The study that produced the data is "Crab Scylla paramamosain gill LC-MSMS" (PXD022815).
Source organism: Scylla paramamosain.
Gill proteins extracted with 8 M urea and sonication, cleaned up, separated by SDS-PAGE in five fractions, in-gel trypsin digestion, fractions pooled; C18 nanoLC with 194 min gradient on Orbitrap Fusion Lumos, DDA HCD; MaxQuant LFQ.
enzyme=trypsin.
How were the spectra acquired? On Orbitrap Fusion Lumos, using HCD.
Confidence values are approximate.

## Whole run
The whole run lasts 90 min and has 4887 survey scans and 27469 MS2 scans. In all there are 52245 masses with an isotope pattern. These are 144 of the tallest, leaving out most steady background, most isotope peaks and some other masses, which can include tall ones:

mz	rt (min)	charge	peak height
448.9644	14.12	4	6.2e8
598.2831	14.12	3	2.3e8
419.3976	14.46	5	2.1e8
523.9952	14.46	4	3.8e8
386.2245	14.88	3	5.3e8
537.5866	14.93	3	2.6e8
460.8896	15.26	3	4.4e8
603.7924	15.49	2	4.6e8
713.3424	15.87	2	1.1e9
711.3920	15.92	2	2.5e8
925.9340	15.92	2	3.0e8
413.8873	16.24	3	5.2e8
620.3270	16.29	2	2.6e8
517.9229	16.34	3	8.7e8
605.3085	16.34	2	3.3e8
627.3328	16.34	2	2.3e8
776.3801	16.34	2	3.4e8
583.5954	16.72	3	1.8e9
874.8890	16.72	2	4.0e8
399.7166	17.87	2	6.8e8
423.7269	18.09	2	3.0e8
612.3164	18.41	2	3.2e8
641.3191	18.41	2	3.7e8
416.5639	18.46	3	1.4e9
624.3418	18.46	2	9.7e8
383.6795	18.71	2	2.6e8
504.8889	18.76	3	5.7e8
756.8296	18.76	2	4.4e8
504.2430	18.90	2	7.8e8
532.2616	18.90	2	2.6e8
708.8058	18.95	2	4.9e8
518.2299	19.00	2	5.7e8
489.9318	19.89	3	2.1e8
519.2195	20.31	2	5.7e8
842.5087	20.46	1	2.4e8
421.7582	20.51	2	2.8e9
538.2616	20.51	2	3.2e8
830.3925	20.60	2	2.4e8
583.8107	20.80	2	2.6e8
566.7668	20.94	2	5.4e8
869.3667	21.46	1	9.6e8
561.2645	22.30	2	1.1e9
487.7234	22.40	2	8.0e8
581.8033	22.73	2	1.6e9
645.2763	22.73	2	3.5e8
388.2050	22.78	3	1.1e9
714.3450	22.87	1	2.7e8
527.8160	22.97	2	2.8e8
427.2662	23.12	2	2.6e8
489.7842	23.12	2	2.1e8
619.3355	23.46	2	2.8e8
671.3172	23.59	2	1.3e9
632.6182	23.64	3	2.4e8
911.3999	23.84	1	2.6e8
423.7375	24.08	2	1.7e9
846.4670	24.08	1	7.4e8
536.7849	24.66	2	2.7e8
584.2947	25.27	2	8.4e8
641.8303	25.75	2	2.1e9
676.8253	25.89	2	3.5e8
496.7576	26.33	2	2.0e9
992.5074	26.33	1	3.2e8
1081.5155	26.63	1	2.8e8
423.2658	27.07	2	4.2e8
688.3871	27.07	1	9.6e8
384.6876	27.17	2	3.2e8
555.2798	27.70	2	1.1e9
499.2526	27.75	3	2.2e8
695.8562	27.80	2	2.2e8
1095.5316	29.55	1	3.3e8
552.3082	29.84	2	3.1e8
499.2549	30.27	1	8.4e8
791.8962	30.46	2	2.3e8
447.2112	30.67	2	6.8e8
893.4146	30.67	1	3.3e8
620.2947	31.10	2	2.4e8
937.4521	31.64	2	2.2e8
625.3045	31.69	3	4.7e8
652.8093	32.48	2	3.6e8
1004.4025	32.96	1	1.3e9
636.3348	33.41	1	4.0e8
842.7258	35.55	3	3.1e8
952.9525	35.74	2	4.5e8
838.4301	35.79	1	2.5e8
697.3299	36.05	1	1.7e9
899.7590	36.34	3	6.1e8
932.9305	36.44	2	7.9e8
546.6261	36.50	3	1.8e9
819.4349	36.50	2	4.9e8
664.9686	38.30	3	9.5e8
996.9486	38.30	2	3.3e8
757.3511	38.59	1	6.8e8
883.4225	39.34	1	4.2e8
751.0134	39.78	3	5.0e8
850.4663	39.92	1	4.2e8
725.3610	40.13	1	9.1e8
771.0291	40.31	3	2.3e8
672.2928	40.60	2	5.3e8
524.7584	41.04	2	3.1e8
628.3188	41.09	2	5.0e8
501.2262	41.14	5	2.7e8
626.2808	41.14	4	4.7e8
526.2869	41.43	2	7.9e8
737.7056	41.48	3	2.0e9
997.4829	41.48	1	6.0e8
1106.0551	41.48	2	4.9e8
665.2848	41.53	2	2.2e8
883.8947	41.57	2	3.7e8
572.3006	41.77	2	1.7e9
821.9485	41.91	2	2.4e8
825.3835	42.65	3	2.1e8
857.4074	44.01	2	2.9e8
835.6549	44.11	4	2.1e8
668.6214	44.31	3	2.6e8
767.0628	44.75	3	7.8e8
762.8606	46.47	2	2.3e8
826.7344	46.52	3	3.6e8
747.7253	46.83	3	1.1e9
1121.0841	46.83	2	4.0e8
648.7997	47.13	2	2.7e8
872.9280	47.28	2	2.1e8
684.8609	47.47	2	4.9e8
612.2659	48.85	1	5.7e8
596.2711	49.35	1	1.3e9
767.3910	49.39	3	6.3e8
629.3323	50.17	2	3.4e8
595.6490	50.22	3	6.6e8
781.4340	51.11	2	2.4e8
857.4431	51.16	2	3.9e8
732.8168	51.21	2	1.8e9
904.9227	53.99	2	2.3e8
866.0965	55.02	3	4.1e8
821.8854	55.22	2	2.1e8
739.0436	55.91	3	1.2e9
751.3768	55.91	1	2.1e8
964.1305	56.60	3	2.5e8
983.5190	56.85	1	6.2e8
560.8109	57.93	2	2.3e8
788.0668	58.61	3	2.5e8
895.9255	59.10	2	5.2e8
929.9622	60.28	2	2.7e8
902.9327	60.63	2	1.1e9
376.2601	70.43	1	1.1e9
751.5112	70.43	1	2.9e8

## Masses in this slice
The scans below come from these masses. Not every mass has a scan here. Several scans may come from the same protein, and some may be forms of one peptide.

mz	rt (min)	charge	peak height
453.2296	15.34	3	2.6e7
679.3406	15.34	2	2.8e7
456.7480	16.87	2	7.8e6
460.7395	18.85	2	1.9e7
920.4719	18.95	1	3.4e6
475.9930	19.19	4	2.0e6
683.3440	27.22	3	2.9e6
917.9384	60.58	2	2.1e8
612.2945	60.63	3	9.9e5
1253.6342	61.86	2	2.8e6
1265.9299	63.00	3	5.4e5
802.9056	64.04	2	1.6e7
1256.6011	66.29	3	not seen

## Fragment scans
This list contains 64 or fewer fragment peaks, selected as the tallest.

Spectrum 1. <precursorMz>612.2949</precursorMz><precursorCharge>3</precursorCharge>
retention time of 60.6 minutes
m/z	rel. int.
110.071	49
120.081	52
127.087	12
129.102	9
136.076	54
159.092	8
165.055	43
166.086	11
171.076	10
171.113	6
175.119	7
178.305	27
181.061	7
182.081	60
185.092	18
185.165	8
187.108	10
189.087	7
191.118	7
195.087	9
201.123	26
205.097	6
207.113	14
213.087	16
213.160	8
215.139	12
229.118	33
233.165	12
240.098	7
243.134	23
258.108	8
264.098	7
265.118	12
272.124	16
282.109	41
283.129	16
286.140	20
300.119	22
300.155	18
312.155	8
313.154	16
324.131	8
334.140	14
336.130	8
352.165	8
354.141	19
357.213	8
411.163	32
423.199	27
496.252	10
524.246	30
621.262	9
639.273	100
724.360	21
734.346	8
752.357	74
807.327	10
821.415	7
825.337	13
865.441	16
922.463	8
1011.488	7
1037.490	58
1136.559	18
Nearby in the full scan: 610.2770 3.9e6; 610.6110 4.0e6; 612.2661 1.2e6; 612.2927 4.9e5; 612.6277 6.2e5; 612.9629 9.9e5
Marked peaks:
182.081,y1
283.129,y2
354.141,b3
411.163,b4
524.246,b5
639.273,b6
752.357,b7
865.441,b8
922.463,b9
1037.490,b10
1136.559,b11
265.118,y2-H2O
336.130,b3-H2O
621.262,b6-H2O
734.346,b7-H2O
724.360,b14-H2O++
189.087,a2
496.252,a5
171.113,GI internal
185.165,VI-CO internal
195.087,HG internal
201.123,ID-CO internal
213.160,VI internal
215.139,IE-CO internal
229.118,ID internal
243.134,IE internal
272.124,GDV internal
286.140,GID internal
423.199,HGID internal
110.071,H immonium
136.076,Y immonium
Hits:
#1 DTHGIDILGDVIESSTY [very high]
Source protein: Tyrosinase copper-binding domain-containing protein (O3P69_015363, A0AAW0T582)

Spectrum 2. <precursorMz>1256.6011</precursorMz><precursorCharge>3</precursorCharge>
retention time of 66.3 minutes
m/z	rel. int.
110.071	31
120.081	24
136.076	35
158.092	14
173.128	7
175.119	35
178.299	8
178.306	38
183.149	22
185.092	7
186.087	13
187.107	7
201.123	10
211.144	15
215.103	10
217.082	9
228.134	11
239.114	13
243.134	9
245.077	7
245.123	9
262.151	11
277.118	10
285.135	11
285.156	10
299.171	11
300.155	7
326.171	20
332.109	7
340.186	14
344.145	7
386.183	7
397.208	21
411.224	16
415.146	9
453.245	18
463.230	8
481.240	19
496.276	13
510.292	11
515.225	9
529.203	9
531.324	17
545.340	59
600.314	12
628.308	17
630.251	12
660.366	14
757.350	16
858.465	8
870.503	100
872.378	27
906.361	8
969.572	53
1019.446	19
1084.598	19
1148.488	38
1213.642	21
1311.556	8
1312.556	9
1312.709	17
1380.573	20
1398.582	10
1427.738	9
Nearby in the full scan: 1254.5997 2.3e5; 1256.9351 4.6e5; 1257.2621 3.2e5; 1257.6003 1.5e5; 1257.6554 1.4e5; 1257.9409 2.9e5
Marked peaks:
175.119,y1
262.151,y2
545.340,y5
660.366,y6
870.503,y8
969.572,y9
1084.598,y10
1213.642,y11
1312.709,y12
1427.738,y13
243.134,b2
481.240,b4
628.308,b5
757.350,b6
872.378,b7
1019.446,b8
1148.488,b9
1311.556,b10
1398.582,b11
158.092,y1-NH3
245.123,y2-NH3
326.171,b3-H2O
463.230,b4-H2O
1380.573,b11-H2O
453.245,a4
600.314,a5
173.128,SL-CO internal
183.149,PI-CO internal
186.087,NA internal
187.107,VD-CO internal
201.123,SL internal
211.144,PI internal
215.103,VD internal
217.082,DT internal
228.134,IN internal
239.114,TH internal
245.077,ED internal
277.118,FE internal
285.135,HF internal
285.156,NAV internal
299.171,INA internal
300.155,IDA internal
332.109,DDT internal
344.145,DVE internal
386.183,THF internal
397.208,PIDA internal
496.276,PIDAV internal
515.225,ETHF internal
529.203,HFED internal
110.071,H immonium
120.081,F immonium
136.076,Y immonium
1312.556,b10 isotope
Hits:
#1 LETHFEDFEYSLINAVDDTTDVEDVPIDAVISR [very high]
Source protein: Tyrosinase copper-binding domain-containing protein (O3P69_015363, A0AAW0T582)

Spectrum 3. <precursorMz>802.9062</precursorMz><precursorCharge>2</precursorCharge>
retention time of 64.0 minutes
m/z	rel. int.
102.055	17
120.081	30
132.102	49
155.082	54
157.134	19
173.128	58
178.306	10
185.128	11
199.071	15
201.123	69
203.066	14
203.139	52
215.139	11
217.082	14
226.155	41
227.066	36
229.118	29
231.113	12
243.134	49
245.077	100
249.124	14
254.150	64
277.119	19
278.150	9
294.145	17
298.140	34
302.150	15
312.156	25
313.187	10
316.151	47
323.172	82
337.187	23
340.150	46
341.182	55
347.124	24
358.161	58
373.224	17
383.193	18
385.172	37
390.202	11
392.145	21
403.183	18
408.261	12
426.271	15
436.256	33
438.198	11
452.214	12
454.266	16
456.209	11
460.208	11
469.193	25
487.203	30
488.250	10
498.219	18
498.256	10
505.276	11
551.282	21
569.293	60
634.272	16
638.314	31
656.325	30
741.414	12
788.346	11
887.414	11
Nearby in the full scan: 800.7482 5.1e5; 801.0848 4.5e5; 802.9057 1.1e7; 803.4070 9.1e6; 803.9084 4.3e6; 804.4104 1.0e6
Marked peaks:
132.102,y1
203.139,y2
245.077,b2
358.161,b3
487.203,b4
634.272,b5
788.346,b7
887.414,b8
185.128,y2-H2O
227.066,b2-H2O
340.150,b3-H2O
469.193,b4-H2O
102.055,a1
217.082,a2
254.150,PGV internal
298.140,SID-H2O internal
302.150,FPG internal
316.151,SID internal
341.182,PGVS internal
390.202,LEF internal
403.183,SIDS internal
454.266,PGVSI internal
569.293,PGVSID internal
120.081,F immonium
Hits:
#1 EDLEFPGVSIDSIAL [very high]
Source protein: Tyrosinase copper-binding domain-containing protein (O3P69_015363, A0AAW0T582)

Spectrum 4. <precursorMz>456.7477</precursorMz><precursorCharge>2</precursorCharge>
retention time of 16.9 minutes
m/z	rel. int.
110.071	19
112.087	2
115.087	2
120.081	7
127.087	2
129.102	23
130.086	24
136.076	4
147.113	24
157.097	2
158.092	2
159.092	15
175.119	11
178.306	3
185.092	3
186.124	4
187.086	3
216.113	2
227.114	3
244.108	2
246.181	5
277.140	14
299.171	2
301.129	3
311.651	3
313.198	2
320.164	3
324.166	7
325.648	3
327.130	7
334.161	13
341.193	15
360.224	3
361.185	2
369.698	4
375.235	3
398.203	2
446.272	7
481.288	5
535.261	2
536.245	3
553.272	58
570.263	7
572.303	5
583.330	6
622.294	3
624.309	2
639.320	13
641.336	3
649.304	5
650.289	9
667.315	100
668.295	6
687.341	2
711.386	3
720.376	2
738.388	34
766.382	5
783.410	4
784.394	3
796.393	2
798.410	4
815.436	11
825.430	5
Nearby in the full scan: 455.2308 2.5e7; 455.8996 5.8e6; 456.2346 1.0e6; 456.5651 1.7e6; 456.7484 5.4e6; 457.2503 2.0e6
Marked peaks:
147.113,y1
246.181,y2
360.224,y3
572.303,y5
815.436,y7
185.092,b2
341.193,b3
553.272,b5
277.140,b5++
667.315,b6
334.161,b6++
766.382,b7
129.102,y1-H2O
130.086,y1-NH3
798.410,y7-NH3
324.166,b3-NH3
535.261,b5-H2O
536.245,b5-NH3
649.304,b6-H2O
650.289,b6-NH3
325.648,b6-NH3++
157.097,a2
313.198,a3
639.320,a6
738.388,a7
327.130,PDN internal
112.087,R-NH3 immonium
Hits:
#1 PSRPDNVK [very high]
Source protein: Tyrosinase copper-binding domain-containing protein (O3P69_015363, A0AAW0T582)

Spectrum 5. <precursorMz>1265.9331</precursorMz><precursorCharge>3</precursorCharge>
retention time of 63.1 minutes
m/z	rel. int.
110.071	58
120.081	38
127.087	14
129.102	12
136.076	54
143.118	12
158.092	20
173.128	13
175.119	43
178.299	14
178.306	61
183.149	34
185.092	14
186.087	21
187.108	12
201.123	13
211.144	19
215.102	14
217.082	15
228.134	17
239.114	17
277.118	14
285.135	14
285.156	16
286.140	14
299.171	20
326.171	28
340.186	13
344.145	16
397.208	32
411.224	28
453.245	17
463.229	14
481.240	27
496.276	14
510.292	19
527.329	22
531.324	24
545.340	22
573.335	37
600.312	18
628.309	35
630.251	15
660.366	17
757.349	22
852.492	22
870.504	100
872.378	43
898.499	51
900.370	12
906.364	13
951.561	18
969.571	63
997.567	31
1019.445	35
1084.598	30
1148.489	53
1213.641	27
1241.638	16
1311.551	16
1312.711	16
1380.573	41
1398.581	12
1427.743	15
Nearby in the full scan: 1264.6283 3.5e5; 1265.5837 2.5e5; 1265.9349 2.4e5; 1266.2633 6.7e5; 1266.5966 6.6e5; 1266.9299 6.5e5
Marked peaks: no ion series assigned
Hits: unassigned

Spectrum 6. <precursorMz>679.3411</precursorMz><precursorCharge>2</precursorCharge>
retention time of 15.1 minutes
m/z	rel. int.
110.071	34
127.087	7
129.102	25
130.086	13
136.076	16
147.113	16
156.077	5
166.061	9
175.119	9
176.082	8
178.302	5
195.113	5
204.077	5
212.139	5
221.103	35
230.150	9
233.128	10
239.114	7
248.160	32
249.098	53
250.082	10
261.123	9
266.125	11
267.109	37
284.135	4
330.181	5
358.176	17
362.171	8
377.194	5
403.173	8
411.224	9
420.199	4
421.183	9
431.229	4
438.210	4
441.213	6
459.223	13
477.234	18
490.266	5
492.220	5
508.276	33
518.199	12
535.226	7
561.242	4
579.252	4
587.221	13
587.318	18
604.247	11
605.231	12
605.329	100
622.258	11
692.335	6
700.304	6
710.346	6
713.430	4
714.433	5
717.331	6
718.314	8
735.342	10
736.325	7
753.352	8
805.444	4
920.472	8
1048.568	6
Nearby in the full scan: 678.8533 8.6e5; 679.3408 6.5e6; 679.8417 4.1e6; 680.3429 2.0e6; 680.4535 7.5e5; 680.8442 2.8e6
Marked peaks:
147.113,y1
248.160,y2
411.224,y3
508.276,y4
605.329,y5
805.444,y7
920.472,y8
267.109,b2
438.210,b3
753.352,b6
129.102,y1-H2O
130.086,y1-NH3
230.150,y2-H2O
490.266,y4-H2O
587.318,y5-H2O
249.098,b2-H2O
420.199,b3-H2O
421.183,b3-NH3
535.226,b4-H2O
622.258,b5-H2O
735.342,b6-H2O
736.325,b6-NH3
239.114,a2
195.113,PP internal
233.128,PY-CO internal
261.123,PY internal
358.176,PPY internal
362.171,PYT internal
459.223,PPYT internal
110.071,H immonium
136.076,Y immonium
Hits:
#1 EHK(+43.01)DSLPPYTK [high]
Source protein: Tyrosinase copper-binding domain-containing protein (O3P69_015363, A0AAW0T582)

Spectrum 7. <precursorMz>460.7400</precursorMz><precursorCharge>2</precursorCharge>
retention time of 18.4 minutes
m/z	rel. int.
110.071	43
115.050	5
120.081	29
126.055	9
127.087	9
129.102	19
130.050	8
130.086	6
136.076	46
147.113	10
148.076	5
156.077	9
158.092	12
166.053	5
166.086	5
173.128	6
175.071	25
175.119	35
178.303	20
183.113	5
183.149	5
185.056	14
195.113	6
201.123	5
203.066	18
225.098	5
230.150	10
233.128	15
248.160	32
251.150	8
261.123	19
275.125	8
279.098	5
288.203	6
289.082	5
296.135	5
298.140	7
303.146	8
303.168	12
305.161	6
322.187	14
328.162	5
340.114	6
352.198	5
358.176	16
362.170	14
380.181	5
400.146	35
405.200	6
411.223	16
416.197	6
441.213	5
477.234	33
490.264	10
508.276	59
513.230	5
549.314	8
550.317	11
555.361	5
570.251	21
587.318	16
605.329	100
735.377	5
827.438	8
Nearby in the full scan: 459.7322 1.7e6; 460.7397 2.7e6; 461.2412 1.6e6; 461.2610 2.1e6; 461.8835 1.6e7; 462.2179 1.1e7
Against scan 6, the neutral mass is about 437.20 Da lighter. The peaks in common include that scan's y1, y2, y3, y4 and y5.
Marked peaks:
147.113,y1
248.160,y2
411.223,y3
508.276,y4
605.329,y5
303.168,y5++
203.066,b2
129.102,y1-H2O
130.086,y1-NH3
230.150,y2-H2O
490.264,y4-H2O
587.318,y5-H2O
185.056,b2-H2O
298.140,b3-H2O
175.071,a2
173.128,SL-CO internal
183.113,SL-H2O internal
195.113,PP internal
201.123,SL internal
233.128,PY-CO internal
261.123,PY internal
358.176,PPY internal
362.170,PYT internal
136.076,Y immonium
Hits:
#1 DSLPPYTK [very high]
Source protein: Tyrosinase copper-binding domain-containing protein (O3P69_015363, A0AAW0T582)

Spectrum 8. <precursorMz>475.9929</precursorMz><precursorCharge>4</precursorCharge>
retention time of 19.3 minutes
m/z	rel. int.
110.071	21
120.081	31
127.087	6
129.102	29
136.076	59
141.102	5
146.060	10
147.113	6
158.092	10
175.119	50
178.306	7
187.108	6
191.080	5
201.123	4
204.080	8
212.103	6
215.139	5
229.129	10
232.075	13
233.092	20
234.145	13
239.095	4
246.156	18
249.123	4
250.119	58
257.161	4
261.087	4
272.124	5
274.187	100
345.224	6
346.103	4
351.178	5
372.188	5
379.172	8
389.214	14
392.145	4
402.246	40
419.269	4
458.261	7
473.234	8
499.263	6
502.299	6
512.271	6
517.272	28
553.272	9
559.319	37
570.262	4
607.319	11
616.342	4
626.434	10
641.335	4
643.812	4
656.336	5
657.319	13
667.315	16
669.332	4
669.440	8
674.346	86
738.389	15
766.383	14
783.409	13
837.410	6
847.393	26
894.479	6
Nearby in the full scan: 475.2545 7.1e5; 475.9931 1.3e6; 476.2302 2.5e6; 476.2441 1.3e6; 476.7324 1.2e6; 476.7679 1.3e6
Compared with scan 4, this peptide measures about 988.46 Da heavier. Shared peaks include scan 4's b5, b6 and b7.
Marked peaks:
175.119,y1
246.156,y2
345.224,y3
402.246,y4
517.272,y5
616.342,y6
553.272,b5
667.315,b6
766.383,b7
894.479,b8
158.092,y1-NH3
229.129,y2-NH3
499.263,y5-H2O
512.271,b9-H2O++
738.389,a7
272.124,VDG internal
392.145,FED internal
120.081,F immonium
Hits:
#1 PSRPDNVKFEDVDGVAR [very high]
Source protein: Tyrosinase copper-binding domain-containing protein (O3P69_015363, A0AAW0T582)

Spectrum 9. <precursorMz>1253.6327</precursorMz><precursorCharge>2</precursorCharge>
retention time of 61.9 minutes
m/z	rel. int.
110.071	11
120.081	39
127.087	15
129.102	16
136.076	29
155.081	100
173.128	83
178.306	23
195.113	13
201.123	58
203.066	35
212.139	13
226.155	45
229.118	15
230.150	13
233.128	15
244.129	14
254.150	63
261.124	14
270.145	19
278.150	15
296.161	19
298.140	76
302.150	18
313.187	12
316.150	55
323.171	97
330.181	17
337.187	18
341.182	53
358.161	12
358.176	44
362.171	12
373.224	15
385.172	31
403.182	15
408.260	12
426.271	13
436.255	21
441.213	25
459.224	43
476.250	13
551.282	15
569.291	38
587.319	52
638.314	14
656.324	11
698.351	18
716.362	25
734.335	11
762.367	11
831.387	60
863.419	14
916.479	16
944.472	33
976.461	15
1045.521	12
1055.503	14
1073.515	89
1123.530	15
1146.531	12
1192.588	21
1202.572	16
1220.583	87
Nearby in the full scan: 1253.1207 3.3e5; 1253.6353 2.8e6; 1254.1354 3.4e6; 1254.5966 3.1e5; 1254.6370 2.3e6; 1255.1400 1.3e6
Marked peaks:
203.066,b2
316.150,b3
1146.531,b10
298.140,b3-H2O
120.081,F immonium
136.076,Y immonium
Hits:
#1 DSLPPYTKEDLEFPGVSIDSIAL [low]
Source protein: Tyrosinase copper-binding domain-containing protein (O3P69_015363, A0AAW0T582), if the peptide is right

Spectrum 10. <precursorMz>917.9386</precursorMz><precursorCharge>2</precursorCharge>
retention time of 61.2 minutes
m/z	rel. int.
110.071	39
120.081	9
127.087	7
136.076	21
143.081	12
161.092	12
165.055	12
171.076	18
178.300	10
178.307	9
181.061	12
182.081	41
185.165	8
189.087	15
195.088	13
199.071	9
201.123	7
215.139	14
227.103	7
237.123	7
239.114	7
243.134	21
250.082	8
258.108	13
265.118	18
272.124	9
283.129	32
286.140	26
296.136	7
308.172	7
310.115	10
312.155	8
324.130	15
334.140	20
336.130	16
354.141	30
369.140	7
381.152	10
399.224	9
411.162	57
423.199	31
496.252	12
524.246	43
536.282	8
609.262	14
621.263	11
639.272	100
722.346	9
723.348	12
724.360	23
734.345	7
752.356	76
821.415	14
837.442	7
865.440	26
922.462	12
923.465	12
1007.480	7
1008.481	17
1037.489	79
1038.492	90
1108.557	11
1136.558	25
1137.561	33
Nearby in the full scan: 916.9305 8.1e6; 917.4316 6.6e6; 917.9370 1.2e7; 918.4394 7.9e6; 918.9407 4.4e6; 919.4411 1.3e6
The same neutral mass as scan 1, at another charge. Shared peaks include scan 1's b6, b7, b8, b9, b10, b11, y1 and y2.
Marked peaks:
182.081,y1
283.129,y2
354.141,b3
411.162,b4
524.246,b5
639.272,b6
752.356,b7
865.440,b8
922.462,b9
1037.489,b10
1136.558,b11
265.118,y2-H2O
199.071,b2-H2O
336.130,b3-H2O
621.263,b6-H2O
734.345,b7-H2O
724.360,b14-H2O++
189.087,a2
496.252,a5
837.442,a8
1108.557,a11
195.088,HG internal
215.139,IE-CO internal
239.114,TH internal
243.134,IE internal
272.124,GDV internal
286.140,GID internal
296.136,THG internal
308.172,HGI internal
399.224,GIDI internal
423.199,HGID internal
110.071,H immonium
136.076,Y immonium
923.465,b9 isotope
1038.492,b10 isotope
1137.561,b11 isotope
Hits:
#1 DTHGIDILGDVIESSTY [very high]
Source protein: Tyrosinase copper-binding domain-containing protein (O3P69_015363, A0AAW0T582)

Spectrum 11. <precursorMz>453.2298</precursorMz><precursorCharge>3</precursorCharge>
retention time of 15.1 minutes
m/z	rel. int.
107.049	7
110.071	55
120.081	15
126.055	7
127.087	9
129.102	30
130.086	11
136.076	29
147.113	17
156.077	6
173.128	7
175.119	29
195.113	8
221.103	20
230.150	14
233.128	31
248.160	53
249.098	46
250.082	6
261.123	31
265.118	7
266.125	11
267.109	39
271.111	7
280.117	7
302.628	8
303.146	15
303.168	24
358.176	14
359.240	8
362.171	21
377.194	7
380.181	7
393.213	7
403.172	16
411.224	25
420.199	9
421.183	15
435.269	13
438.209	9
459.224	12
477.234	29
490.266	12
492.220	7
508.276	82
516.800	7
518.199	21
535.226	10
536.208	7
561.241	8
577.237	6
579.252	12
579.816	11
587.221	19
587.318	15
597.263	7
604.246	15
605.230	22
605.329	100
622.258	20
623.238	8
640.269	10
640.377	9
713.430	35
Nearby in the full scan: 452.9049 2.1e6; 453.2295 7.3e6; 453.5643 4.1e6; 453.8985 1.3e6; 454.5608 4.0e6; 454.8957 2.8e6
The same neutral mass as scan 6, in a different charge state and at about the same time. Recurring here: scan 6's b2, b3, y1, y2, y3, y4 and y5.
Marked peaks:
147.113,y1
248.160,y2
411.224,y3
508.276,y4
605.329,y5
303.168,y5++
267.109,b2
438.209,b3
640.269,b5
129.102,y1-H2O
130.086,y1-NH3
230.150,y2-H2O
393.213,y3-H2O
490.266,y4-H2O
587.318,y5-H2O
249.098,b2-H2O
420.199,b3-H2O
421.183,b3-NH3
535.226,b4-H2O
536.208,b4-NH3
622.258,b5-H2O
623.238,b5-NH3
195.113,PP internal
233.128,PY-CO internal
261.123,PY internal
265.118,YT internal
358.176,PPY internal
362.171,PYT internal
459.224,PPYT internal
110.071,H immonium
136.076,Y immonium
Hits:
#1 EHK(+43.01)DSLPPYTK [high]
Source protein: Tyrosinase copper-binding domain-containing protein (O3P69_015363, A0AAW0T582)

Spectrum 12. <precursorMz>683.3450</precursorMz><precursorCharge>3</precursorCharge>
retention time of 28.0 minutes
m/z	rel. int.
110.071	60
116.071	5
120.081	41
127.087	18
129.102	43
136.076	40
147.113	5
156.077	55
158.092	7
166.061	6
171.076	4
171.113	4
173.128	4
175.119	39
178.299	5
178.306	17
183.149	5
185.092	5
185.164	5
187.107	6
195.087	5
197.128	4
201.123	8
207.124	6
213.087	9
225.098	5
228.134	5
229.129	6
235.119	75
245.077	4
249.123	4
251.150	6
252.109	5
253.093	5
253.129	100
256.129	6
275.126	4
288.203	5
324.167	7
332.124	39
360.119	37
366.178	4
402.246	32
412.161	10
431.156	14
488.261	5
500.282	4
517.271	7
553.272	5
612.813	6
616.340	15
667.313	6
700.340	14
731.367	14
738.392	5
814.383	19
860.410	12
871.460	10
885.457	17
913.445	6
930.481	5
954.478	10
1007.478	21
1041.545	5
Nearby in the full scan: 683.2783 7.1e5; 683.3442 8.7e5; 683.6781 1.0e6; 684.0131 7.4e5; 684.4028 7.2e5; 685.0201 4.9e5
Compared with scan 8, this peptide measures about 147.07 Da heavier. The peaks in common include that scan's y1, y4, y5 and y6. Moved by the same mass: scan 8's b5 to 700.340 (b6 here), b6 to 814.383 (b7 here), b7 to 913.445 (b8 here), b8 to 1041.545 (b9 here).
Marked peaks:
175.119,y1
402.246,y4
517.271,y5
616.340,y6
731.367,y7
860.410,y8
1007.478,y9
488.261,b4
700.340,b6
814.383,b7
913.445,b8
1041.545,b9
158.092,y1-NH3
229.129,y2-NH3
885.457,a8
228.134,GVA internal
553.272,PSRPD internal
667.313,PSRPDN internal
120.081,F immonium
Hits:
#1 FPSRPDNVKFEDVDGVAR [very high]
Source protein: Tyrosinase copper-binding domain-containing protein (O3P69_015363, A0AAW0T582)

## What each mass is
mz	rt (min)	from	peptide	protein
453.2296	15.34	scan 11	EHK(+43.01)DSLPPYTK	Tyrosinase copper-binding domain-containing protein (A0AAW0T582)
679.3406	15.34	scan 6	EHK(+43.01)DSLPPYTK	Tyrosinase copper-binding domain-containing protein (A0AAW0T582)
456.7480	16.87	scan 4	PSRPDNVK	Tyrosinase copper-binding domain-containing protein (A0AAW0T582)
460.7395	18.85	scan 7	DSLPPYTK	Tyrosinase copper-binding domain-containing protein (A0AAW0T582)
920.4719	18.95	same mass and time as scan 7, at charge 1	DSLPPYTK	Tyrosinase copper-binding domain-containing protein (A0AAW0T582)
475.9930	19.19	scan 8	PSRPDNVKFEDVDGVAR	Tyrosinase copper-binding domain-containing protein (A0AAW0T582)
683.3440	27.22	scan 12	FPSRPDNVKFEDVDGVAR	Tyrosinase copper-binding domain-containing protein (A0AAW0T582)
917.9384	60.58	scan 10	DTHGIDILGDVIESSTY	Tyrosinase copper-binding domain-containing protein (A0AAW0T582)
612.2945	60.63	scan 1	DTHGIDILGDVIESSTY	Tyrosinase copper-binding domain-containing protein (A0AAW0T582)
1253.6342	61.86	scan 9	DSLPPYTKEDLEFPGVSIDSIAL (only a guess)	Tyrosinase copper-binding domain-containing protein (A0AAW0T582), if the peptide is right
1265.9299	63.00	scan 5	unknown	-
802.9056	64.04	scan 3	EDLEFPGVSIDSIAL	Tyrosinase copper-binding domain-containing protein (A0AAW0T582)
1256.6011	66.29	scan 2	LETHFEDFEYSLINAVDDTTDVEDVPIDAVISR	Tyrosinase copper-binding domain-containing protein (A0AAW0T582)

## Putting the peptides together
- Scans 1, 2, 3, 4, 6, 7, 8, 10, 11 and 12: 8 peptides of Tyrosinase copper-binding domain-containing protein (O3P69_015363, A0AAW0T582). These scans cover residues 291-308, 340-356, 416-441 and 445-477 of its 676 residues. Scan 9 may belong here too.